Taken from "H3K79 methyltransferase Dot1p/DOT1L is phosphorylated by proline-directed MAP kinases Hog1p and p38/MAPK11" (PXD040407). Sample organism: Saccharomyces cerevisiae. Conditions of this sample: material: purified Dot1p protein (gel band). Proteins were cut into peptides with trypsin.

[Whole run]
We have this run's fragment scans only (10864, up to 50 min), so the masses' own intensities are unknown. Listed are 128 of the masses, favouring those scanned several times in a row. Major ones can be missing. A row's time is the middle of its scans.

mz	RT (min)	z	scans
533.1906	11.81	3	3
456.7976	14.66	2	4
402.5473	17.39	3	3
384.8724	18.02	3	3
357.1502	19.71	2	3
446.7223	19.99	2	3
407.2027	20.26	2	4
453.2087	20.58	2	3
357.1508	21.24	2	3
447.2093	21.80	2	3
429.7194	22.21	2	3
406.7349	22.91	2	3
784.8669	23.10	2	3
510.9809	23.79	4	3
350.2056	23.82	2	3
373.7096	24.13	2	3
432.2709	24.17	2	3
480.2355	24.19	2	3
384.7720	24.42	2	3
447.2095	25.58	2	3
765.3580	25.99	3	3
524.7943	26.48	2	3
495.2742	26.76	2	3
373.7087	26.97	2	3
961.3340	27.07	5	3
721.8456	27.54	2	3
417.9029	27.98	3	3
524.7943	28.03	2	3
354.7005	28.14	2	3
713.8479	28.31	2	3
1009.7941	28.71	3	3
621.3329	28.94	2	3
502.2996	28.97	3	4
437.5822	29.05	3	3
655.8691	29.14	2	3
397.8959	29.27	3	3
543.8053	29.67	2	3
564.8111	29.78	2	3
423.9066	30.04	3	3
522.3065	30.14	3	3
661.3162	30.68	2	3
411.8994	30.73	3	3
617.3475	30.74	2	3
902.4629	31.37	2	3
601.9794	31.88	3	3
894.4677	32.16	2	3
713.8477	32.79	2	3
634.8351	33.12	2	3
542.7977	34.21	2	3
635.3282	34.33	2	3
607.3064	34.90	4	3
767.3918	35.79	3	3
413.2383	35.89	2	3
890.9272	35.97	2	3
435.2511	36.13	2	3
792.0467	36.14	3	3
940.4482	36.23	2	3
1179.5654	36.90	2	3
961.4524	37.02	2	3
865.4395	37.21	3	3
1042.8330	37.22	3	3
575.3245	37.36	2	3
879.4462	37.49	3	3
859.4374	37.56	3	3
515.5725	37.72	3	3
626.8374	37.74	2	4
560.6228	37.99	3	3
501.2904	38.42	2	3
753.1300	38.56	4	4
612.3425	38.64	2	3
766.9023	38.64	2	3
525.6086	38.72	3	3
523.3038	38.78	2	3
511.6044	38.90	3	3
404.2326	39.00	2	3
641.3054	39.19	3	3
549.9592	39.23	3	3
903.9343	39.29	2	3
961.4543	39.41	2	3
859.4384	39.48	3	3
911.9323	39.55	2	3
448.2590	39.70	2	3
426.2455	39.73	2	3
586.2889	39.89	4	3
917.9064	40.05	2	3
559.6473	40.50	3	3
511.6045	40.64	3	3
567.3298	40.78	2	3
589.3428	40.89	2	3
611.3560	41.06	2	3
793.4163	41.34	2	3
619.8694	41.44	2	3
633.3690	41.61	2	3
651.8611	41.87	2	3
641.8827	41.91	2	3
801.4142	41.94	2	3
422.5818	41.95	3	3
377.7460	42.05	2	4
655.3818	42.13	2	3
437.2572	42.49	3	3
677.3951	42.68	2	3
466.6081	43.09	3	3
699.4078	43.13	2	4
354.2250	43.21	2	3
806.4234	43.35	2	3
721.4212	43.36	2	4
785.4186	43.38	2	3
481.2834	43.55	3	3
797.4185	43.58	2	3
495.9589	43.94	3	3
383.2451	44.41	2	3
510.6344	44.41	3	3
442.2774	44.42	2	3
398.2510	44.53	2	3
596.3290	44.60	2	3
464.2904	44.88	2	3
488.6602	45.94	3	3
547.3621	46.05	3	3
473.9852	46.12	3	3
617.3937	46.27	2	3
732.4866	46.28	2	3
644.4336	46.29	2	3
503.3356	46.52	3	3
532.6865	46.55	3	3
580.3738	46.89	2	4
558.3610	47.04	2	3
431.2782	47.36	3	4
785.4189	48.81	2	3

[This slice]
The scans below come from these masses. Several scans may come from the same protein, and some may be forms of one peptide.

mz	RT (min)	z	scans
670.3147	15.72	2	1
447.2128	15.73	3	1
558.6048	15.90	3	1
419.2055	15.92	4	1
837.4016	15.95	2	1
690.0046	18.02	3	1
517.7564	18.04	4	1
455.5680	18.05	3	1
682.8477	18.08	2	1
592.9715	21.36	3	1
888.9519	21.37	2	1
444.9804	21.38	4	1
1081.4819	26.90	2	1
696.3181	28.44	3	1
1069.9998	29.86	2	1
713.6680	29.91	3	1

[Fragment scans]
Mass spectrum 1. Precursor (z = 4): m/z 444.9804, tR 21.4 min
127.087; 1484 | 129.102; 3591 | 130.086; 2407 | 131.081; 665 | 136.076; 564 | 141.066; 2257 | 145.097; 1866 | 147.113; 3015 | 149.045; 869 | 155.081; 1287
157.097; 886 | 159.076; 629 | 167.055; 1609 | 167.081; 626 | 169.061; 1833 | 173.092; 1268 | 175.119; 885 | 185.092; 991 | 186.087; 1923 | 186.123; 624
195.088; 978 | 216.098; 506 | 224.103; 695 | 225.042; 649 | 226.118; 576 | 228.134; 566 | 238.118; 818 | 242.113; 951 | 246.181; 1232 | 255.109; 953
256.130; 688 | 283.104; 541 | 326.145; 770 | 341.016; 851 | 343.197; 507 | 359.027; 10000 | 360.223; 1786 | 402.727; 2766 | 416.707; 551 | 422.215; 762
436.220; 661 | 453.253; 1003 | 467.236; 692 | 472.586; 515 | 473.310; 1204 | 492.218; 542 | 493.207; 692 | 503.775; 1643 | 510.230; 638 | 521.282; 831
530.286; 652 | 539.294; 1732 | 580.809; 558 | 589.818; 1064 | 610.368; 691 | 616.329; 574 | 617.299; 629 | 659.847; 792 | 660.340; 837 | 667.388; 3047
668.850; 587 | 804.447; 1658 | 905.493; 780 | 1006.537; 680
Peak annotations: 147.11 -> y1 | 246.18 -> y2 | 360.22 -> y3 | 473.31 -> y4 | 610.37 -> y5 | 667.39 -> y6 | 804.45 -> y7 | 402.73 -> y7++ | 905.49 -> y8 | 453.25 -> y8++ | 1006.54 -> y9 | 503.78 -> y9++ | 539.29 -> y10++ | 589.82 -> y11++ | 668.85 -> y13++ | 186.09 -> b2 | 129.10 -> y1-H2O | 130.09 -> y1-NH3 | 343.20 -> y3-NH3 | 530.29 -> y10-H2O++ | 580.81 -> y11-H2O++ | 616.33 -> y12-H2O++ | 659.85 -> y13-H2O++ | 660.34 -> y13-NH3++ | 169.06 -> b2-NH3 | 326.15 -> b4-H2O | 510.23 -> b6-H2O | 127.09 -> GP-CO internal | 131.08 -> TG-CO internal | 141.07 -> TG-H2O internal | 145.10 -> AT-CO internal | 155.08 -> GP internal | 157.10 -> PS-CO internal | 159.08 -> TG internal | 167.08 -> PS-H2O internal | 173.09 -> AT internal | 185.09 -> PS internal | 195.09 -> HG internal | 216.10 -> NT internal | 224.10 -> GPS-H2O internal | 228.13 -> IN internal | 238.12 -> TGP-H2O internal | 242.11 -> GPS internal | 256.13 -> TGP internal | 422.22 -> GHIN internal
Sequence: ANTGPSATATTHGHINVK (prob. 0.99)
Source protein: Protein HBT1 (HBT1, Q07653)

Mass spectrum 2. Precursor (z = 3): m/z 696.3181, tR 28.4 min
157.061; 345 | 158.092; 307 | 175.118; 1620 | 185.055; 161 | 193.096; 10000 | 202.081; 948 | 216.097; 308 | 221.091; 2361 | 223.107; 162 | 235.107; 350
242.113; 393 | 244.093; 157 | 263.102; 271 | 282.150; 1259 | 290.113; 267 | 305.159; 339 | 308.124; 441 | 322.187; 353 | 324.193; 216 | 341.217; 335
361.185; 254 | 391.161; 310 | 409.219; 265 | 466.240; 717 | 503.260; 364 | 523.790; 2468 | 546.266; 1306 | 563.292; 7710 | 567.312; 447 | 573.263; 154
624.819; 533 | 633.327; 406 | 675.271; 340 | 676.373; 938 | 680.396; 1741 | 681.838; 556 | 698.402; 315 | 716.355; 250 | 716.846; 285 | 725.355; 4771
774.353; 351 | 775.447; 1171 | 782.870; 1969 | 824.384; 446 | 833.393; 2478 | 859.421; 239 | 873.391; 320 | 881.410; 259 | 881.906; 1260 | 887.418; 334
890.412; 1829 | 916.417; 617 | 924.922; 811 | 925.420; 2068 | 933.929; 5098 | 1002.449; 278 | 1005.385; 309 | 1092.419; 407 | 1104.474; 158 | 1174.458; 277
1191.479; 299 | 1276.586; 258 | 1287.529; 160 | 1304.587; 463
Peak annotations: 175.12 -> y1 | 322.19 -> y2 | 409.22 -> y3 | 466.24 -> y4 | 563.29 -> y5 | 282.15 -> y5++ | 676.37 -> y6 | 775.45 -> y7 | 523.79 -> y9++ | 624.82 -> y11++ | 681.84 -> y12++ | 725.36 -> y13++ | 782.87 -> y14++ | 833.39 -> y15++ | 890.41 -> y16++ | 933.93 -> y17++ | 221.09 -> b2 | 308.12 -> b3 | 158.09 -> y1-NH3 | 305.16 -> y2-NH3 | 546.27 -> y5-NH3 | 716.36 -> y13-H2O++ | 716.85 -> y13-NH3++ | 774.35 -> y14-NH3++ | 824.38 -> y15-H2O++ | 881.41 -> y16-H2O++ | 881.91 -> y16-NH3++ | 924.92 -> y17-H2O++ | 925.42 -> y17-NH3++ | 290.11 -> b3-H2O | 193.10 -> a2 | 202.08 -> SN internal | 216.10 -> NT internal | 235.11 -> SF internal | 242.11 -> PGS internal
Sequence: GYSNTDSNSDRDVIPGSFR (prob. 0.99)
Source protein: Protein HBT1 (HBT1, Q07653)

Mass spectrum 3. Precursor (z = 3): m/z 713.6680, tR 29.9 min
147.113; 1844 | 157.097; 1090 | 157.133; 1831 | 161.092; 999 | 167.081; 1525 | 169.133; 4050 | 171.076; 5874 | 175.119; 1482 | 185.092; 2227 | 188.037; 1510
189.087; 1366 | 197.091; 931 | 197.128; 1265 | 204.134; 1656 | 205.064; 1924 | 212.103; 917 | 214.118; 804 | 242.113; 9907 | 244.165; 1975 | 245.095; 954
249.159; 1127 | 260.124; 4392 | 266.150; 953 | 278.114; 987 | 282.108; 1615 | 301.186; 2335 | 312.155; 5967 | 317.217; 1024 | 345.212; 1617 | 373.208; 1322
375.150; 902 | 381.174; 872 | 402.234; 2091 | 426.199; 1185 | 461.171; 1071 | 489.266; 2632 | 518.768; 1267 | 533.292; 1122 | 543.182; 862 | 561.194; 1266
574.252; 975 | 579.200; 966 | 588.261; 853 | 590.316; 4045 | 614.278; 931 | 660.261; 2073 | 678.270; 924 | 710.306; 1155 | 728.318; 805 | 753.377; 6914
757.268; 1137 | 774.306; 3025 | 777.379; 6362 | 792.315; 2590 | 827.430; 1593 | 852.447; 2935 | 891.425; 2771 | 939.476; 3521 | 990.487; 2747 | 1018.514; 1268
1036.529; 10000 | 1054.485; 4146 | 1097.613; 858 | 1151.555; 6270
Peak annotations: 147.11 -> y1 | 244.17 -> y2 | 301.19 -> y3 | 402.23 -> y4 | 489.27 -> y5 | 590.32 -> y6 | 753.38 -> y7 | 852.45 -> y8 | 939.48 -> y9 | 1036.53 -> y10 | 518.77 -> y10++ | 1151.56 -> y11 | 205.06 -> b2 | 678.27 -> b7 | 792.32 -> b8 | 1018.51 -> y10-H2O | 242.11 -> b3-CH4SO | 561.19 -> b6-H2O | 614.28 -> b7-CH4SO | 660.26 -> b7-H2O | 728.32 -> b8-CH4SO | 774.31 -> b8-H2O | 278.11 -> a3 | 157.10 -> PS-CO internal | 167.08 -> PS-H2O internal | 169.13 -> PV-CO internal | 185.09 -> PS internal | 197.13 -> PV internal | 212.10 -> NP internal | 214.12 -> VN internal | 312.16 -> PVD internal | 375.15 -> TGTD internal | 426.20 -> DVNP internal
Sequence: GM(ox)TGTDVNPVDPSVYTSTGPK (prob. 0.99)
Source protein: Protein HBT1 (HBT1, Q07653)
Apparently also in the isolation window: STAIYNPM(ox)SEIGK, charge 2, m/z 713.85; its peaks: 189.09 -> b2 | 204.13 -> y2 | 260.12 -> b3 | 317.22 -> y3 | 373.21 -> b4 | 533.29 -> y5 | 777.38 -> y7 | 891.43 -> y8 | 1054.49 -> y9

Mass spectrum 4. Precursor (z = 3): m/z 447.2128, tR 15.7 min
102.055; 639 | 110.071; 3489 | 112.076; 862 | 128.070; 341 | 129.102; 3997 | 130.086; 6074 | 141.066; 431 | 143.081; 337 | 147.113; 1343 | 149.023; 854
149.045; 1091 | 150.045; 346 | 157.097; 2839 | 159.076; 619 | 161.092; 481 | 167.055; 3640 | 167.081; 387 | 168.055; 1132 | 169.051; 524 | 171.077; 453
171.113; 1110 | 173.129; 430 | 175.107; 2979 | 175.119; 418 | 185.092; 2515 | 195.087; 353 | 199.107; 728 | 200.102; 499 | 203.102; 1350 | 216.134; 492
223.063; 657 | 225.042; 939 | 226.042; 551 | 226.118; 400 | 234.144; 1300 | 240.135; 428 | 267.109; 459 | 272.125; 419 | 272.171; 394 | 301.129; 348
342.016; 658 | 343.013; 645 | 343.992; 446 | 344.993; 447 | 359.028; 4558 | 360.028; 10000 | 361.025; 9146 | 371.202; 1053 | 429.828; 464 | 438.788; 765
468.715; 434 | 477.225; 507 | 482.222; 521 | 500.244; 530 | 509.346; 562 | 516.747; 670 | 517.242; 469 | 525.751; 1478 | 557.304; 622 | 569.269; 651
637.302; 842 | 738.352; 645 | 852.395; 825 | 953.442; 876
Peak annotations: 147.11 -> y1 | 234.14 -> y2 | 371.20 -> y3 | 500.24 -> y4 | 637.30 -> y5 | 738.35 -> y6 | 852.40 -> y7 | 953.44 -> y8 | 477.23 -> y8++ | 525.75 -> y9++ | 569.27 -> y10++ | 203.10 -> b2 | 129.10 -> y1-H2O | 130.09 -> y1-NH3 | 216.13 -> y2-H2O | 468.72 -> y8-NH3++ | 516.75 -> y9-H2O++ | 517.24 -> y9-NH3++ | 185.09 -> b2-H2O | 272.13 -> b3-H2O | 175.11 -> a2 | 102.06 -> imm(E) | 110.07 -> imm(H)
Sequence: TTSPTNTHEHSK (prob. 0.99)
Source protein: Protein HBT1 (HBT1, Q07653)

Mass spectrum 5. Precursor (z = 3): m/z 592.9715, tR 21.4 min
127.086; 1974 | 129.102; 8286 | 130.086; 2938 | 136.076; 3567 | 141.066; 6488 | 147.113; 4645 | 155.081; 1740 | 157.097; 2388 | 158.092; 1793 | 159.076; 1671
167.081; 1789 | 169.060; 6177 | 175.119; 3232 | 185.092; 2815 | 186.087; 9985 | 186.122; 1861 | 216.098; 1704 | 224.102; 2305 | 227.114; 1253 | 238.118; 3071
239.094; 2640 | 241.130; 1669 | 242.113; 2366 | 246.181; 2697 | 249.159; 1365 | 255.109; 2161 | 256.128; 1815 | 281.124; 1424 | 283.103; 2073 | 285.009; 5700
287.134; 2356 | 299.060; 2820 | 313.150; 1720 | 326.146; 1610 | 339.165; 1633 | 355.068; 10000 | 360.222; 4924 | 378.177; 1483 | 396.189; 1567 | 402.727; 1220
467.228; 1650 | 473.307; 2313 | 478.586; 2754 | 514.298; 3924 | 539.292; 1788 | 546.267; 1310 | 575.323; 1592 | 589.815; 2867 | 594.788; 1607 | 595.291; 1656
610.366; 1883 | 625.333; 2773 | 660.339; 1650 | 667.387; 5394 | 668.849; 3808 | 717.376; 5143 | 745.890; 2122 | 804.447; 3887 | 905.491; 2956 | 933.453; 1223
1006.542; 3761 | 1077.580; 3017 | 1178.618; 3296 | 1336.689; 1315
Same neutral mass as scan 1, at another charge and at about the same time. Recurring here: scan 1's y6, y7, y7++, y8, y9, y10++, y11++ and y13++.
Peak annotations: 147.11 -> y1 | 246.18 -> y2 | 360.22 -> y3 | 473.31 -> y4 | 610.37 -> y5 | 667.39 -> y6 | 804.45 -> y7 | 402.73 -> y7++ | 905.49 -> y8 | 1006.54 -> y9 | 1077.58 -> y10 | 539.29 -> y10++ | 1178.62 -> y11 | 589.82 -> y11++ | 625.33 -> y12++ | 1336.69 -> y13 | 668.85 -> y13++ | 717.38 -> y14++ | 745.89 -> y15++ | 186.09 -> b2 | 287.13 -> b3 | 129.10 -> y1-H2O | 130.09 -> y1-NH3 | 660.34 -> y13-NH3++ | 169.06 -> b2-NH3 | 326.15 -> b4-H2O | 158.09 -> a2 | 127.09 -> GP-CO internal | 141.07 -> TG-H2O internal | 155.08 -> GP internal | 157.10 -> PS-CO internal | 159.08 -> TG internal | 167.08 -> PS-H2O internal | 185.09 -> PS internal | 216.10 -> NT internal | 224.10 -> GPS-H2O internal | 238.12 -> TGP-H2O internal | 242.11 -> GPS internal | 256.13 -> TGP internal | 313.15 -> GPSA internal
Sequence: ANTGPSATATTHGHINVK (prob. 0.99)
Source protein: Protein HBT1 (HBT1, Q07653)

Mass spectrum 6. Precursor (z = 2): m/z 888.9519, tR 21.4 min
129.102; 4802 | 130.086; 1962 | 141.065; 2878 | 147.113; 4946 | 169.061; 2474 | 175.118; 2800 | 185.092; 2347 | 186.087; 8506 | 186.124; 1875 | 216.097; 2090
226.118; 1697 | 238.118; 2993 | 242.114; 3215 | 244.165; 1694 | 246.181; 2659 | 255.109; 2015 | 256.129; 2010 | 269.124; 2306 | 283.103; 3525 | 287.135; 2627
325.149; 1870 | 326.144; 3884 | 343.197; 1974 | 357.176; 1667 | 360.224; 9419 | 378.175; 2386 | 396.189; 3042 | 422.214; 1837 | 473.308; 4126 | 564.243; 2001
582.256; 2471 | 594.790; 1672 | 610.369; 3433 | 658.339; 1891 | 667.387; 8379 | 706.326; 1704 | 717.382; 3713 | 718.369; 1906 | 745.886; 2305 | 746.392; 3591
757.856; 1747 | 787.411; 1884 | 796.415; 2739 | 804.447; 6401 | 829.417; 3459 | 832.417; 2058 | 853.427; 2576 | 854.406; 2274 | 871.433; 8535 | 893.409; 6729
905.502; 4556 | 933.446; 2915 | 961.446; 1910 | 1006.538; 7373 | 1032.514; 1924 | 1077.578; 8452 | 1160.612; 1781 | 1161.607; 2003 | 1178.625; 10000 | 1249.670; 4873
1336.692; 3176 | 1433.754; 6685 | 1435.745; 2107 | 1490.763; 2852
The same neutral mass as scan 1, at another charge and at about the same time. Recurring here: scan 1's y2, y3, y4, y5, y6, y7, y8 and y9.
Peak annotations: 147.11 -> y1 | 246.18 -> y2 | 360.22 -> y3 | 473.31 -> y4 | 610.37 -> y5 | 667.39 -> y6 | 804.45 -> y7 | 905.50 -> y8 | 1006.54 -> y9 | 1077.58 -> y10 | 1178.63 -> y11 | 1249.67 -> y12 | 1336.69 -> y13 | 1433.75 -> y14 | 717.38 -> y14++ | 1490.76 -> y15 | 745.89 -> y15++ | 796.42 -> y16++ | 853.43 -> y17++ | 186.09 -> b2 | 287.14 -> b3 | 129.10 -> y1-H2O | 130.09 -> y1-NH3 | 343.20 -> y3-NH3 | 787.41 -> y7-NH3 | 1160.61 -> y11-H2O | 1161.61 -> y11-NH3 | 169.06 -> b2-NH3 | 269.12 -> b3-H2O | 326.14 -> b4-H2O | 582.26 -> b7-NH3 | 854.41 -> b10-H2O | 757.86 -> b16-NH3++ | 185.09 -> PS internal | 216.10 -> NT internal | 238.12 -> TGP-H2O internal | 242.11 -> GPS internal | 256.13 -> TGP internal | 357.18 -> PSAT internal | 422.21 -> GHIN internal | 746.39 -> y15++ 13C
Sequence: ANTGPSATATTHGHINVK (prob. 0.99)
Source protein: Protein HBT1 (HBT1, Q07653)

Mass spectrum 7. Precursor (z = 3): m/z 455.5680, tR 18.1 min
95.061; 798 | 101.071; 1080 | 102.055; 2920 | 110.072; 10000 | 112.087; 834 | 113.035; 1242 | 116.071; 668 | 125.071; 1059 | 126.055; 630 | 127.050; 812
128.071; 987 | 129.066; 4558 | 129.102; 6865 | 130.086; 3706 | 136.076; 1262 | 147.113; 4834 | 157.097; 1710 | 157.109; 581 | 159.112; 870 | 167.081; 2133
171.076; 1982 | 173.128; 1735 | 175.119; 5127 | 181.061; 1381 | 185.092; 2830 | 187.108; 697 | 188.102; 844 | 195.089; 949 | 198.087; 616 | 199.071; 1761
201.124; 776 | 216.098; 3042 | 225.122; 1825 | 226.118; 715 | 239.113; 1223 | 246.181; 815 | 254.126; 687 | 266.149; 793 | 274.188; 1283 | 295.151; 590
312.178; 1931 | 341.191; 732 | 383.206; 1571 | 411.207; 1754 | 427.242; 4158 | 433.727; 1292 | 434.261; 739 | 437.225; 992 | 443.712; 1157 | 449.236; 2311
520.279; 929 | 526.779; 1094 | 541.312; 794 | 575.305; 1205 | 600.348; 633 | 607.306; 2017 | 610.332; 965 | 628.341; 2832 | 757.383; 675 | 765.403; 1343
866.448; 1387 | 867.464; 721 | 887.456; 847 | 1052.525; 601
Peak annotations: 147.11 -> y1 | 246.18 -> y2 | 434.26 -> y4 | 628.34 -> y6 | 765.40 -> y7 | 383.21 -> y7++ | 866.45 -> y8 | 433.73 -> y8++ | 526.78 -> y10++ | 575.31 -> y11++ | 216.10 -> b2 | 129.10 -> y1-H2O | 130.09 -> y1-NH3 | 610.33 -> y6-H2O | 198.09 -> b2-H2O | 199.07 -> b2-NH3 | 188.10 -> a2 | 110.07 -> imm(H)
Sequence: TNPSVTHGHTSVK (prob. 0.99)
Source protein: Protein HBT1 (HBT1, Q07653)

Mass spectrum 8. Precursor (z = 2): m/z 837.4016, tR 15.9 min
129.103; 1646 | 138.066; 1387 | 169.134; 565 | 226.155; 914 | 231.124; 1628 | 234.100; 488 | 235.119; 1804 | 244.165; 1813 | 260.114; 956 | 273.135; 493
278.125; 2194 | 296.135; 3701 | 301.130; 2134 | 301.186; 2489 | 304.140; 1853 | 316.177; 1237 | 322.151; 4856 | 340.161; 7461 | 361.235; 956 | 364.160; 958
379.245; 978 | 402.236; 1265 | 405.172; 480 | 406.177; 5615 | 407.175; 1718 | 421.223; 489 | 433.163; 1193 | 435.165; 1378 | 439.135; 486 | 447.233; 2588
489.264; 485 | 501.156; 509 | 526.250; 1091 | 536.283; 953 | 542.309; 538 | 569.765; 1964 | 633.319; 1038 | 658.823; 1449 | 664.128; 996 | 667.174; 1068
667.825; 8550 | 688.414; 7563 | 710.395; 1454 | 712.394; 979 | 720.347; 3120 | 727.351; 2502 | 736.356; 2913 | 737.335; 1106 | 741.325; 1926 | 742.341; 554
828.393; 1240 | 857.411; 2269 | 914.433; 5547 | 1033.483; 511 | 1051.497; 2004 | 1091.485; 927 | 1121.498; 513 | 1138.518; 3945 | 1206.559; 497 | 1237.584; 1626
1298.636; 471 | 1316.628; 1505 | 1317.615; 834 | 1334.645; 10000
Peak annotations: 244.17 -> y2 | 301.19 -> y3 | 402.24 -> y4 | 489.26 -> y5 | 633.32 -> y7 | 720.35 -> y8 | 857.41 -> y9 | 914.43 -> y10 | 1051.50 -> y11 | 526.25 -> y11++ | 1138.52 -> y12 | 569.77 -> y12++ | 1237.58 -> y13 | 1334.65 -> y14 | 667.83 -> y14++ | 736.36 -> y15++ | 340.16 -> b3 | 536.28 -> b5 | 129.10 -> y1-H2O | 226.16 -> y2-H2O | 1033.48 -> y11-H2O | 1121.50 -> y12-NH3 | 1316.63 -> y14-H2O | 1317.62 -> y14-NH3 | 658.82 -> y14-H2O++ | 727.35 -> y15-H2O++ | 322.15 -> b3-H2O | 828.39 -> prec-H2O++ | 235.12 -> HP internal
Sequence: TTHPVSHGHSGSSTGPK (prob. 0.99)
Source protein: Protein HBT1 (HBT1, Q07653)

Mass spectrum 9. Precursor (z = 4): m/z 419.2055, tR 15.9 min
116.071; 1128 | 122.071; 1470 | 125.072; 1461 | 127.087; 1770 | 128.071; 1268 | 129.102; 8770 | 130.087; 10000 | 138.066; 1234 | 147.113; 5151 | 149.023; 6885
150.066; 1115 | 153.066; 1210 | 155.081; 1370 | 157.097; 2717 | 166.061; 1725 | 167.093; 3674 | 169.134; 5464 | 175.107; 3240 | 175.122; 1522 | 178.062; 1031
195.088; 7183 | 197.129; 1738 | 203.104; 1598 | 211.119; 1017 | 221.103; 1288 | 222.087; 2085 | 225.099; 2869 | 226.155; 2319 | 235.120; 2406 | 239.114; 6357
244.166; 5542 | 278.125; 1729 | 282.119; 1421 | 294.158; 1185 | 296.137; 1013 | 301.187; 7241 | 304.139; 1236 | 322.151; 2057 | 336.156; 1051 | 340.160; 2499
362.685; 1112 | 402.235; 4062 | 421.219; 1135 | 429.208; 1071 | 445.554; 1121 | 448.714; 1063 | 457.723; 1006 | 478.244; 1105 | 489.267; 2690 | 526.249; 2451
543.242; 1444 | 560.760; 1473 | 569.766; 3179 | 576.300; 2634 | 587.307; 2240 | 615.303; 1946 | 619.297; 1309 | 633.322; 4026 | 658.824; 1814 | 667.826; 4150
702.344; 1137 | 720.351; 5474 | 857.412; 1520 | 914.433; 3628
The same neutral mass as scan 8, in a different charge state and at about the same time. Shared peaks include scan 8's y5, y7, y8, y9, y10, y11++, y12++ and y14++.
Peak annotations: 147.11 -> y1 | 244.17 -> y2 | 301.19 -> y3 | 402.24 -> y4 | 489.27 -> y5 | 576.30 -> y6 | 633.32 -> y7 | 720.35 -> y8 | 857.41 -> y9 | 429.21 -> y9++ | 914.43 -> y10 | 457.72 -> y10++ | 526.25 -> y11++ | 569.77 -> y12++ | 619.30 -> y13++ | 667.83 -> y14++ | 445.55 -> y14+++ | 203.10 -> b2 | 340.16 -> b3 | 129.10 -> y1-H2O | 130.09 -> y1-NH3 | 226.16 -> y2-H2O | 702.34 -> y8-H2O | 448.71 -> y10-H2O++ | 560.76 -> y12-H2O++ | 658.82 -> y14-H2O++ | 322.15 -> b3-H2O | 175.11 -> a2 | 127.09 -> GP-CO internal | 155.08 -> GP internal | 167.09 -> HG-CO internal | 169.13 -> PV-CO internal | 195.09 -> HG internal | 197.13 -> PV internal | 211.12 -> TH-CO internal | 221.10 -> TH-H2O internal | 225.10 -> SH internal | 235.12 -> HP internal | 239.11 -> TH internal | 282.12 -> SHG internal | 421.22 -> HPVS internal | 478.24 -> PVSHG internal | 615.30 -> PVSHGH internal
Sequence: TTHPVSHGHSGSSTGPK (prob. 0.99)
Source protein: Protein HBT1 (HBT1, Q07653)

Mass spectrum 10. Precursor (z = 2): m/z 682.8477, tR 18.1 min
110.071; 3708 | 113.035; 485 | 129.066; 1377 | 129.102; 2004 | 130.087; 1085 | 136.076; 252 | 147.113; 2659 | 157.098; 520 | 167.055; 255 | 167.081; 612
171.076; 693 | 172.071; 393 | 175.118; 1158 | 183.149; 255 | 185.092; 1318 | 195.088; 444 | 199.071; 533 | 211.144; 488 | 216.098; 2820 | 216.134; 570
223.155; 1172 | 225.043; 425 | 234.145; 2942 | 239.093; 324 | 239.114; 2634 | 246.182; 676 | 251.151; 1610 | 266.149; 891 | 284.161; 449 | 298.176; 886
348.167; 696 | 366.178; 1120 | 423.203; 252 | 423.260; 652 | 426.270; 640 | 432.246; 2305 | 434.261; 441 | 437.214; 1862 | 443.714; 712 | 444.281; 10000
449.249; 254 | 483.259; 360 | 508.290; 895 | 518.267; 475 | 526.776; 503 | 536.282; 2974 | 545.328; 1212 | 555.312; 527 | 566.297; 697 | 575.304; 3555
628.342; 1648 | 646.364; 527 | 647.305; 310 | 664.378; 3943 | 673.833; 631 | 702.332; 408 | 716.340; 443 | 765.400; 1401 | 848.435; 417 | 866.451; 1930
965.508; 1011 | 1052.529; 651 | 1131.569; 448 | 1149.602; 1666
The same neutral mass as scan 7, in a different charge state and at about the same time. The peaks in common include that scan's y1, y2, y4, y6, y7, y8, y10++ and y11++.
Peak annotations: 147.11 -> y1 | 246.18 -> y2 | 434.26 -> y4 | 628.34 -> y6 | 765.40 -> y7 | 866.45 -> y8 | 965.51 -> y9 | 483.26 -> y9++ | 526.78 -> y10++ | 1149.60 -> y11 | 575.30 -> y11++ | 216.10 -> b2 | 129.10 -> y1-H2O | 130.09 -> y1-NH3 | 848.44 -> y8-H2O | 518.27 -> y10-NH3++ | 566.30 -> y11-H2O++ | 199.07 -> b2-NH3 | 266.15 -> PSV-H2O internal | 284.16 -> PSV internal | 110.07 -> imm(H)
Sequence: TNPSVTHGHTSVK (prob. 0.99)
Source protein: Protein HBT1 (HBT1, Q07653)

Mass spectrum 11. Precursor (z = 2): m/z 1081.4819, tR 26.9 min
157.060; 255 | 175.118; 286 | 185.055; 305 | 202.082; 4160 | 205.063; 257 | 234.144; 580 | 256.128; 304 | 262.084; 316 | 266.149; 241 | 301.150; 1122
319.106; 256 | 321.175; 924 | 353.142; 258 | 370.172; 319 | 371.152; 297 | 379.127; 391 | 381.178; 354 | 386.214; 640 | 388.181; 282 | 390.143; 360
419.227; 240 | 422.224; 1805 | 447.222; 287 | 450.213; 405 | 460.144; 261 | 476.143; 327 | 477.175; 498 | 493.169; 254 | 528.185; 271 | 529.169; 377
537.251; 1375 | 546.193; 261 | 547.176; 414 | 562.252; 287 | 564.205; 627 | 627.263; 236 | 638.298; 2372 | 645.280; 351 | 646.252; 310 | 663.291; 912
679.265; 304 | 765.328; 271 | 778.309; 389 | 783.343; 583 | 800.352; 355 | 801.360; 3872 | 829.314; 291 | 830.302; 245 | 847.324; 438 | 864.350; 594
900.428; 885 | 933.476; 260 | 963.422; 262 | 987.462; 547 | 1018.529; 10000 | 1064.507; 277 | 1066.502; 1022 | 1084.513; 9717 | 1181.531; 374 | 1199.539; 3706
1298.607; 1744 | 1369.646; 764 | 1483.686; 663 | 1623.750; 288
Peak annotations: 234.14 -> y2 | 321.18 -> y3 | 422.22 -> y4 | 537.25 -> y5 | 638.30 -> y6 | 801.36 -> y7 | 900.43 -> y8 | 987.46 -> y9 | 1084.51 -> y10 | 1199.54 -> y11 | 1298.61 -> y12 | 1369.65 -> y13 | 1483.69 -> y14 | 202.08 -> b2 | 301.15 -> b3 | 388.18 -> b4 | 679.27 -> b7 | 864.35 -> b9 | 963.42 -> b10 | 783.34 -> y7-H2O | 1066.50 -> y10-H2O | 1181.53 -> y11-H2O | 1623.75 -> y16-CH4SO | 185.06 -> b2-NH3 | 370.17 -> b4-H2O | 371.15 -> b4-NH3 | 800.35 -> b9-CH4SO | 847.32 -> b9-NH3 | 205.06 -> GM(ox) internal | 262.08 -> M(ox)N internal | 319.11 -> GM(ox)N internal | 379.13 -> SSGM(ox) internal | 390.14 -> GM(ox)NA internal | 447.22 -> PSVY internal
Sequence: SNVSSGM(ox)NAVDPSVYTDTSSK (prob. 0.99)
Source protein: Protein HBT1 (HBT1, Q07653)

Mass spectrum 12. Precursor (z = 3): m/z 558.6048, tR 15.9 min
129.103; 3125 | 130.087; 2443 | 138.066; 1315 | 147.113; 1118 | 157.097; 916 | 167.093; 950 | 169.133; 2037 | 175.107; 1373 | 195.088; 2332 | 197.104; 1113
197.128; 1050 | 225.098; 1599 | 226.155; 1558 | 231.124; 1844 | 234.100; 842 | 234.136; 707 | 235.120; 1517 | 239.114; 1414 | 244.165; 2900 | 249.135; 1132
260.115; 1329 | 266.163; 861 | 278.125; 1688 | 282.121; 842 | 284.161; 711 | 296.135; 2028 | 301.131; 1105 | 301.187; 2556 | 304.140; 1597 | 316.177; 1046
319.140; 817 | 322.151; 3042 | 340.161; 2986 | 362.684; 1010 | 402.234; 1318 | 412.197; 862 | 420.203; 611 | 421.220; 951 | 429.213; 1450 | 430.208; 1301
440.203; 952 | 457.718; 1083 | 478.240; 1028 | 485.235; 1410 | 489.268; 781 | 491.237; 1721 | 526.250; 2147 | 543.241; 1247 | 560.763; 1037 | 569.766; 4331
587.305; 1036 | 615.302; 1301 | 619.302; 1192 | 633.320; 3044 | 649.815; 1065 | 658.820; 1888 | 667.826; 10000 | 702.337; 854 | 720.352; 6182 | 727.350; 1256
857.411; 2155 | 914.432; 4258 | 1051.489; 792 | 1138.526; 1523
The same neutral mass as scan 9, in a different charge state and at about the same time. The peaks in common include that scan's y9, y9++, y10, y10++, y11++, y12++, y13++ and y14++.
Peak annotations: 147.11 -> y1 | 244.17 -> y2 | 301.19 -> y3 | 402.23 -> y4 | 489.27 -> y5 | 633.32 -> y7 | 720.35 -> y8 | 857.41 -> y9 | 429.21 -> y9++ | 914.43 -> y10 | 457.72 -> y10++ | 1051.49 -> y11 | 526.25 -> y11++ | 1138.53 -> y12 | 569.77 -> y12++ | 619.30 -> y13++ | 667.83 -> y14++ | 491.24 -> y15+++ | 340.16 -> b3 | 129.10 -> y1-H2O | 130.09 -> y1-NH3 | 226.16 -> y2-H2O | 284.16 -> y3-NH3 | 702.34 -> y8-H2O | 420.20 -> y9-H2O++ | 560.76 -> y12-H2O++ | 658.82 -> y14-H2O++ | 727.35 -> y15-H2O++ | 322.15 -> b3-H2O | 175.11 -> a2 | 167.09 -> HG-CO internal | 169.13 -> PV-CO internal | 195.09 -> HG internal | 197.10 -> SH-CO internal | 197.13 -> PV internal | 225.10 -> SH internal | 235.12 -> HP internal | 239.11 -> TH internal | 282.12 -> SHG internal | 421.22 -> HPVS internal | 478.24 -> PVSHG internal | 615.30 -> PVSHGH internal
Sequence: TTHPVSHGHSGSSTGPK (prob. 0.99)
Source protein: Protein HBT1 (HBT1, Q07653)

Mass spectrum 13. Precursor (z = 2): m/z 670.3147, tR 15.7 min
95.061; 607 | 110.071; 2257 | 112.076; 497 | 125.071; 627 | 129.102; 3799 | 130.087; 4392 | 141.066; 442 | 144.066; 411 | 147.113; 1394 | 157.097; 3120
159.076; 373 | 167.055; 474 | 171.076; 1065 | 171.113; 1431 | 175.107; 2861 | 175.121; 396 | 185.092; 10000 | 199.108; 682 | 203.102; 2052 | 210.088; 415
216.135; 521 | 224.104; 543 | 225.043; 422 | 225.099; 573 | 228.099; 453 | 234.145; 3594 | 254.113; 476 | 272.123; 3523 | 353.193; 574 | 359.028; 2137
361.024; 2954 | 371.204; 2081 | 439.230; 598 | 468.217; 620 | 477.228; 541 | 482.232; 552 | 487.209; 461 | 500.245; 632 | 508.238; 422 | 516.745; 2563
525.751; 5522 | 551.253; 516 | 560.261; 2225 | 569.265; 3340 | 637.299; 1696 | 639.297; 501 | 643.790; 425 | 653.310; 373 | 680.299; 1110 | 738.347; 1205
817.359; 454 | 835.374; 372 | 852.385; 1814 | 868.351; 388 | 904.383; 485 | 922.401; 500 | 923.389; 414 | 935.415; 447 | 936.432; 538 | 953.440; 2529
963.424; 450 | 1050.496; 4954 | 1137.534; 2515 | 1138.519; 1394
The same neutral mass as scan 4, at another charge and at about the same time. Shared peaks include scan 4's y4, y5, y6, y7, y8, y8++, y9++ and y10++.
Peak annotations: 147.11 -> y1 | 234.15 -> y2 | 371.20 -> y3 | 500.25 -> y4 | 637.30 -> y5 | 738.35 -> y6 | 852.39 -> y7 | 953.44 -> y8 | 477.23 -> y8++ | 1050.50 -> y9 | 525.75 -> y9++ | 1137.53 -> y10 | 569.27 -> y10++ | 203.10 -> b2 | 129.10 -> y1-H2O | 130.09 -> y1-NH3 | 216.14 -> y2-H2O | 353.19 -> y3-H2O | 482.23 -> y4-H2O | 835.37 -> y7-NH3 | 935.42 -> y8-H2O | 936.43 -> y8-NH3 | 468.22 -> y8-H2O++ | 516.75 -> y9-H2O++ | 560.26 -> y10-H2O++ | 185.09 -> b2-H2O | 272.12 -> b3-H2O | 175.11 -> a2 | 171.11 -> PT-CO internal | 199.11 -> PT internal | 225.10 -> HS internal | 551.25 -> PTNTH internal | 680.30 -> PTNTHE internal | 110.07 -> imm(H)
Sequence: TTSPTNTHEHSK (prob. 0.99)
Source protein: Protein HBT1 (HBT1, Q07653)

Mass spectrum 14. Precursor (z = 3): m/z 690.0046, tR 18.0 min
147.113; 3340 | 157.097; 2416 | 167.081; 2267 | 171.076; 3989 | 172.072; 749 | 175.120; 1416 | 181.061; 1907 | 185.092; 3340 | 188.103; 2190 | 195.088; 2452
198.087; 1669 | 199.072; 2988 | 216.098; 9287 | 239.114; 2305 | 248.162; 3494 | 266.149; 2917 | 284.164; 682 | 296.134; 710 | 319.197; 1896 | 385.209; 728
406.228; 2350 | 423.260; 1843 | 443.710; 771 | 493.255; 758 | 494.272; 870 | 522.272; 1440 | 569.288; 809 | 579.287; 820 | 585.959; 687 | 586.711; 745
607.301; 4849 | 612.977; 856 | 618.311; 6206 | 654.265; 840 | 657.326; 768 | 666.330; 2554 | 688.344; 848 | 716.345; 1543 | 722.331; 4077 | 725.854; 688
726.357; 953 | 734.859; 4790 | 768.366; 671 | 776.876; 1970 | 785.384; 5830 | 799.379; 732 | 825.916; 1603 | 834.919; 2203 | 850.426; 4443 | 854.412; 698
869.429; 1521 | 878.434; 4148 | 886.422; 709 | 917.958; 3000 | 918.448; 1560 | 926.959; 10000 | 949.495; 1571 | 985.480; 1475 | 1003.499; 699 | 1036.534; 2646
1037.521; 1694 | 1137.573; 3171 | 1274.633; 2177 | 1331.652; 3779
Compared with scan 7, this peptide measures about 703.31 Da heavier. Recurring here: that scan's b2 and y1. Moved by the same mass, divided by the ion's charge: that scan's y2 to 949.50 (y9 here), y4 to 1137.57 (y11 here), y6 to 1331.65 (y13 here), y7++ to 734.86 (y14++ here), y8++ to 785.38 (y15++ here).
Peak annotations: 147.11 -> y1 | 248.16 -> y2 | 319.20 -> y3 | 406.23 -> y4 | 607.30 -> y6 | 722.33 -> y7 | 850.43 -> y8 | 949.50 -> y9 | 1036.53 -> y10 | 1137.57 -> y11 | 569.29 -> y11++ | 1274.63 -> y12 | 1331.65 -> y13 | 666.33 -> y13++ | 734.86 -> y14++ | 785.38 -> y15++ | 834.92 -> y16++ | 878.43 -> y17++ | 585.96 -> y17+++ | 926.96 -> y18++ | 618.31 -> y18+++ | 216.10 -> b2 | 657.33 -> y13-H2O++ | 725.85 -> y14-H2O++ | 776.88 -> y15-NH3++ | 825.92 -> y16-H2O++ | 869.43 -> y17-H2O++ | 917.96 -> y18-H2O++ | 918.45 -> y18-NH3++ | 198.09 -> b2-H2O | 199.07 -> b2-NH3 | 188.10 -> a2 | 157.10 -> PS-CO internal | 167.08 -> PS-H2O internal | 185.09 -> PS internal | 195.09 -> HG internal | 239.11 -> TH internal | 296.13 -> THG internal | 385.21 -> PSVT internal | 579.29 -> PSVTHG internal | 726.36 -> y14-H2O++ 13C
Sequence: TNPSVTHGHTSVKDNSSATK (prob. 0.99)
Source protein: Protein HBT1 (HBT1, Q07653)

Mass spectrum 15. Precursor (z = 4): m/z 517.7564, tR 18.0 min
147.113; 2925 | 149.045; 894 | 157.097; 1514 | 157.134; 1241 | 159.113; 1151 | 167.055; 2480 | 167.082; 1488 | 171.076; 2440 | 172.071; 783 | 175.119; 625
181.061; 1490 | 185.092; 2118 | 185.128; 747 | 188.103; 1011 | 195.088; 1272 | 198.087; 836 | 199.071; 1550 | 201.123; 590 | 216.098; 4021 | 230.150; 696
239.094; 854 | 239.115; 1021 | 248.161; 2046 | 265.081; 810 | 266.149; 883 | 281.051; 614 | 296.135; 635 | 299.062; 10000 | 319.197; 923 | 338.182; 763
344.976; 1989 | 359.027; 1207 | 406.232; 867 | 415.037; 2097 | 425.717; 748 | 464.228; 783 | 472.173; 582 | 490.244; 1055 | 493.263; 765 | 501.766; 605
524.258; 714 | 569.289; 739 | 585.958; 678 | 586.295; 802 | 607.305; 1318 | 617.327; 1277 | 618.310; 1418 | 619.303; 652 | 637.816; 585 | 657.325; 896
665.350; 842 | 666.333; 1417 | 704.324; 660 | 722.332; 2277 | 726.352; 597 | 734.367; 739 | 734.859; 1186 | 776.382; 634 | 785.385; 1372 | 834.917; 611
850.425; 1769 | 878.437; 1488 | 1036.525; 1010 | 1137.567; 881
The same neutral mass as scan 14, in a different charge state and at about the same time. The peaks in common include that scan's y11++, y13++, y14++, y15++, y16++, y17++, y17+++ and y18+++.
Peak annotations: 147.11 -> y1 | 248.16 -> y2 | 319.20 -> y3 | 406.23 -> y4 | 493.26 -> y5 | 607.31 -> y6 | 722.33 -> y7 | 850.43 -> y8 | 425.72 -> y8++ | 1036.53 -> y10 | 1137.57 -> y11 | 569.29 -> y11++ | 637.82 -> y12++ | 666.33 -> y13++ | 734.86 -> y14++ | 490.24 -> y14+++ | 785.39 -> y15++ | 834.92 -> y16++ | 878.44 -> y17++ | 585.96 -> y17+++ | 618.31 -> y18+++ | 216.10 -> b2 | 230.15 -> y2-H2O | 704.32 -> y7-H2O | 657.33 -> y13-H2O++ | 726.35 -> y14-NH3++ | 198.09 -> b2-H2O | 199.07 -> b2-NH3 | 188.10 -> a2 | 157.10 -> PS-CO internal | 167.08 -> PS-H2O internal | 185.09 -> PS internal | 195.09 -> HG internal | 201.12 -> VT internal | 239.12 -> TH internal | 296.14 -> THG internal | 338.18 -> VTH internal | 586.30 -> y17+++ 13C
Sequence: TNPSVTHGHTSVKDNSSATK (prob. 0.99)
Source protein: Protein HBT1 (HBT1, Q07653)

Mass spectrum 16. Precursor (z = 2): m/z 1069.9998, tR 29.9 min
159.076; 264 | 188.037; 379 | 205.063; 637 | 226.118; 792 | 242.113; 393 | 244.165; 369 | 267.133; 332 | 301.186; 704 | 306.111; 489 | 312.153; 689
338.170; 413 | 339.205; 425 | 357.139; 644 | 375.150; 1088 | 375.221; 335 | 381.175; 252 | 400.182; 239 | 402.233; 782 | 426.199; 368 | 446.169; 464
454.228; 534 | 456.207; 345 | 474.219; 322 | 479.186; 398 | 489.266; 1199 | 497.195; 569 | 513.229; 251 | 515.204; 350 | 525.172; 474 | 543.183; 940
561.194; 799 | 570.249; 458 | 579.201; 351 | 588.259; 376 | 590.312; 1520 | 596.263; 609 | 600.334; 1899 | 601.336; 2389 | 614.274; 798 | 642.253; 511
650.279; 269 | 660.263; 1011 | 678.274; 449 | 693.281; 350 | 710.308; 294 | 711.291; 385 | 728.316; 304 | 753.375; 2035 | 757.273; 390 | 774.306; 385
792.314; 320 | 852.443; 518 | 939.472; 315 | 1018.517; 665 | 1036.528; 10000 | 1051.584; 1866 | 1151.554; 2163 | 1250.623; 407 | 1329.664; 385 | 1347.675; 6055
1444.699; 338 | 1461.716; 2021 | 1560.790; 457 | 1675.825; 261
The same neutral mass as scan 3, at another charge and at about the same time. Shared peaks include scan 3's y4, y5, y6, y7, y8, y9, y10 and y11.
Peak annotations: 244.17 -> y2 | 301.19 -> y3 | 402.23 -> y4 | 489.27 -> y5 | 590.31 -> y6 | 753.38 -> y7 | 852.44 -> y8 | 939.47 -> y9 | 1036.53 -> y10 | 1151.55 -> y11 | 1250.62 -> y12 | 1347.68 -> y13 | 1461.72 -> y14 | 1560.79 -> y15 | 1675.83 -> y16 | 205.06 -> b2 | 306.11 -> b3 | 579.20 -> b6 | 678.27 -> b7 | 792.31 -> b8 | 1018.52 -> y10-H2O | 1329.66 -> y13-H2O | 1444.70 -> y14-NH3 | 242.11 -> b3-CH4SO | 400.18 -> b5-CH4SO | 446.17 -> b5-H2O | 515.20 -> b6-CH4SO | 561.19 -> b6-H2O | 614.27 -> b7-CH4SO | 660.26 -> b7-H2O | 728.32 -> b8-CH4SO | 774.31 -> b8-H2O | 650.28 -> a7 | 159.08 -> TG internal | 312.15 -> PVD internal | 375.15 -> TGTD internal | 426.20 -> DVNP internal
Sequence: GM(ox)TGTDVNPVDPSVYTSTGPK (prob. 0.99)
Source protein: Protein HBT1 (HBT1, Q07653)

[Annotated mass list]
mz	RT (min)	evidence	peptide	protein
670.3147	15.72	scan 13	TTSPTNTHEHSK	HBT1
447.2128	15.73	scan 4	TTSPTNTHEHSK	HBT1
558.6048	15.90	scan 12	TTHPVSHGHSGSSTGPK	HBT1
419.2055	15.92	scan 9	TTHPVSHGHSGSSTGPK	HBT1
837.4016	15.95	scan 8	TTHPVSHGHSGSSTGPK	HBT1
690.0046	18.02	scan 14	TNPSVTHGHTSVKDNSSATK	HBT1
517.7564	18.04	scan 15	TNPSVTHGHTSVKDNSSATK	HBT1
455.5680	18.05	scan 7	TNPSVTHGHTSVK	HBT1
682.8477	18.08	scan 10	TNPSVTHGHTSVK	HBT1
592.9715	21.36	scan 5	ANTGPSATATTHGHINVK	HBT1
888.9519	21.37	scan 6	ANTGPSATATTHGHINVK	HBT1
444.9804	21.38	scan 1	ANTGPSATATTHGHINVK	HBT1
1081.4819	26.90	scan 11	SNVSSGM(ox)NAVDPSVYTDTSSK	HBT1
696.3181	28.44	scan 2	GYSNTDSNSDRDVIPGSFR	HBT1
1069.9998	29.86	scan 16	GM(ox)TGTDVNPVDPSVYTSTGPK	HBT1
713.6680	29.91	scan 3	GM(ox)TGTDVNPVDPSVYTSTGPK	HBT1

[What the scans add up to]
- Scans 1, 2, 3, 4, 5, 6, 7, 8, 9, 10, 11, 12, 13, 14, 15 and 16: 8 peptides of Protein HBT1 (HBT1, Q07653). These scans cover residues 216-262 and 275-355 of its 1046 residues.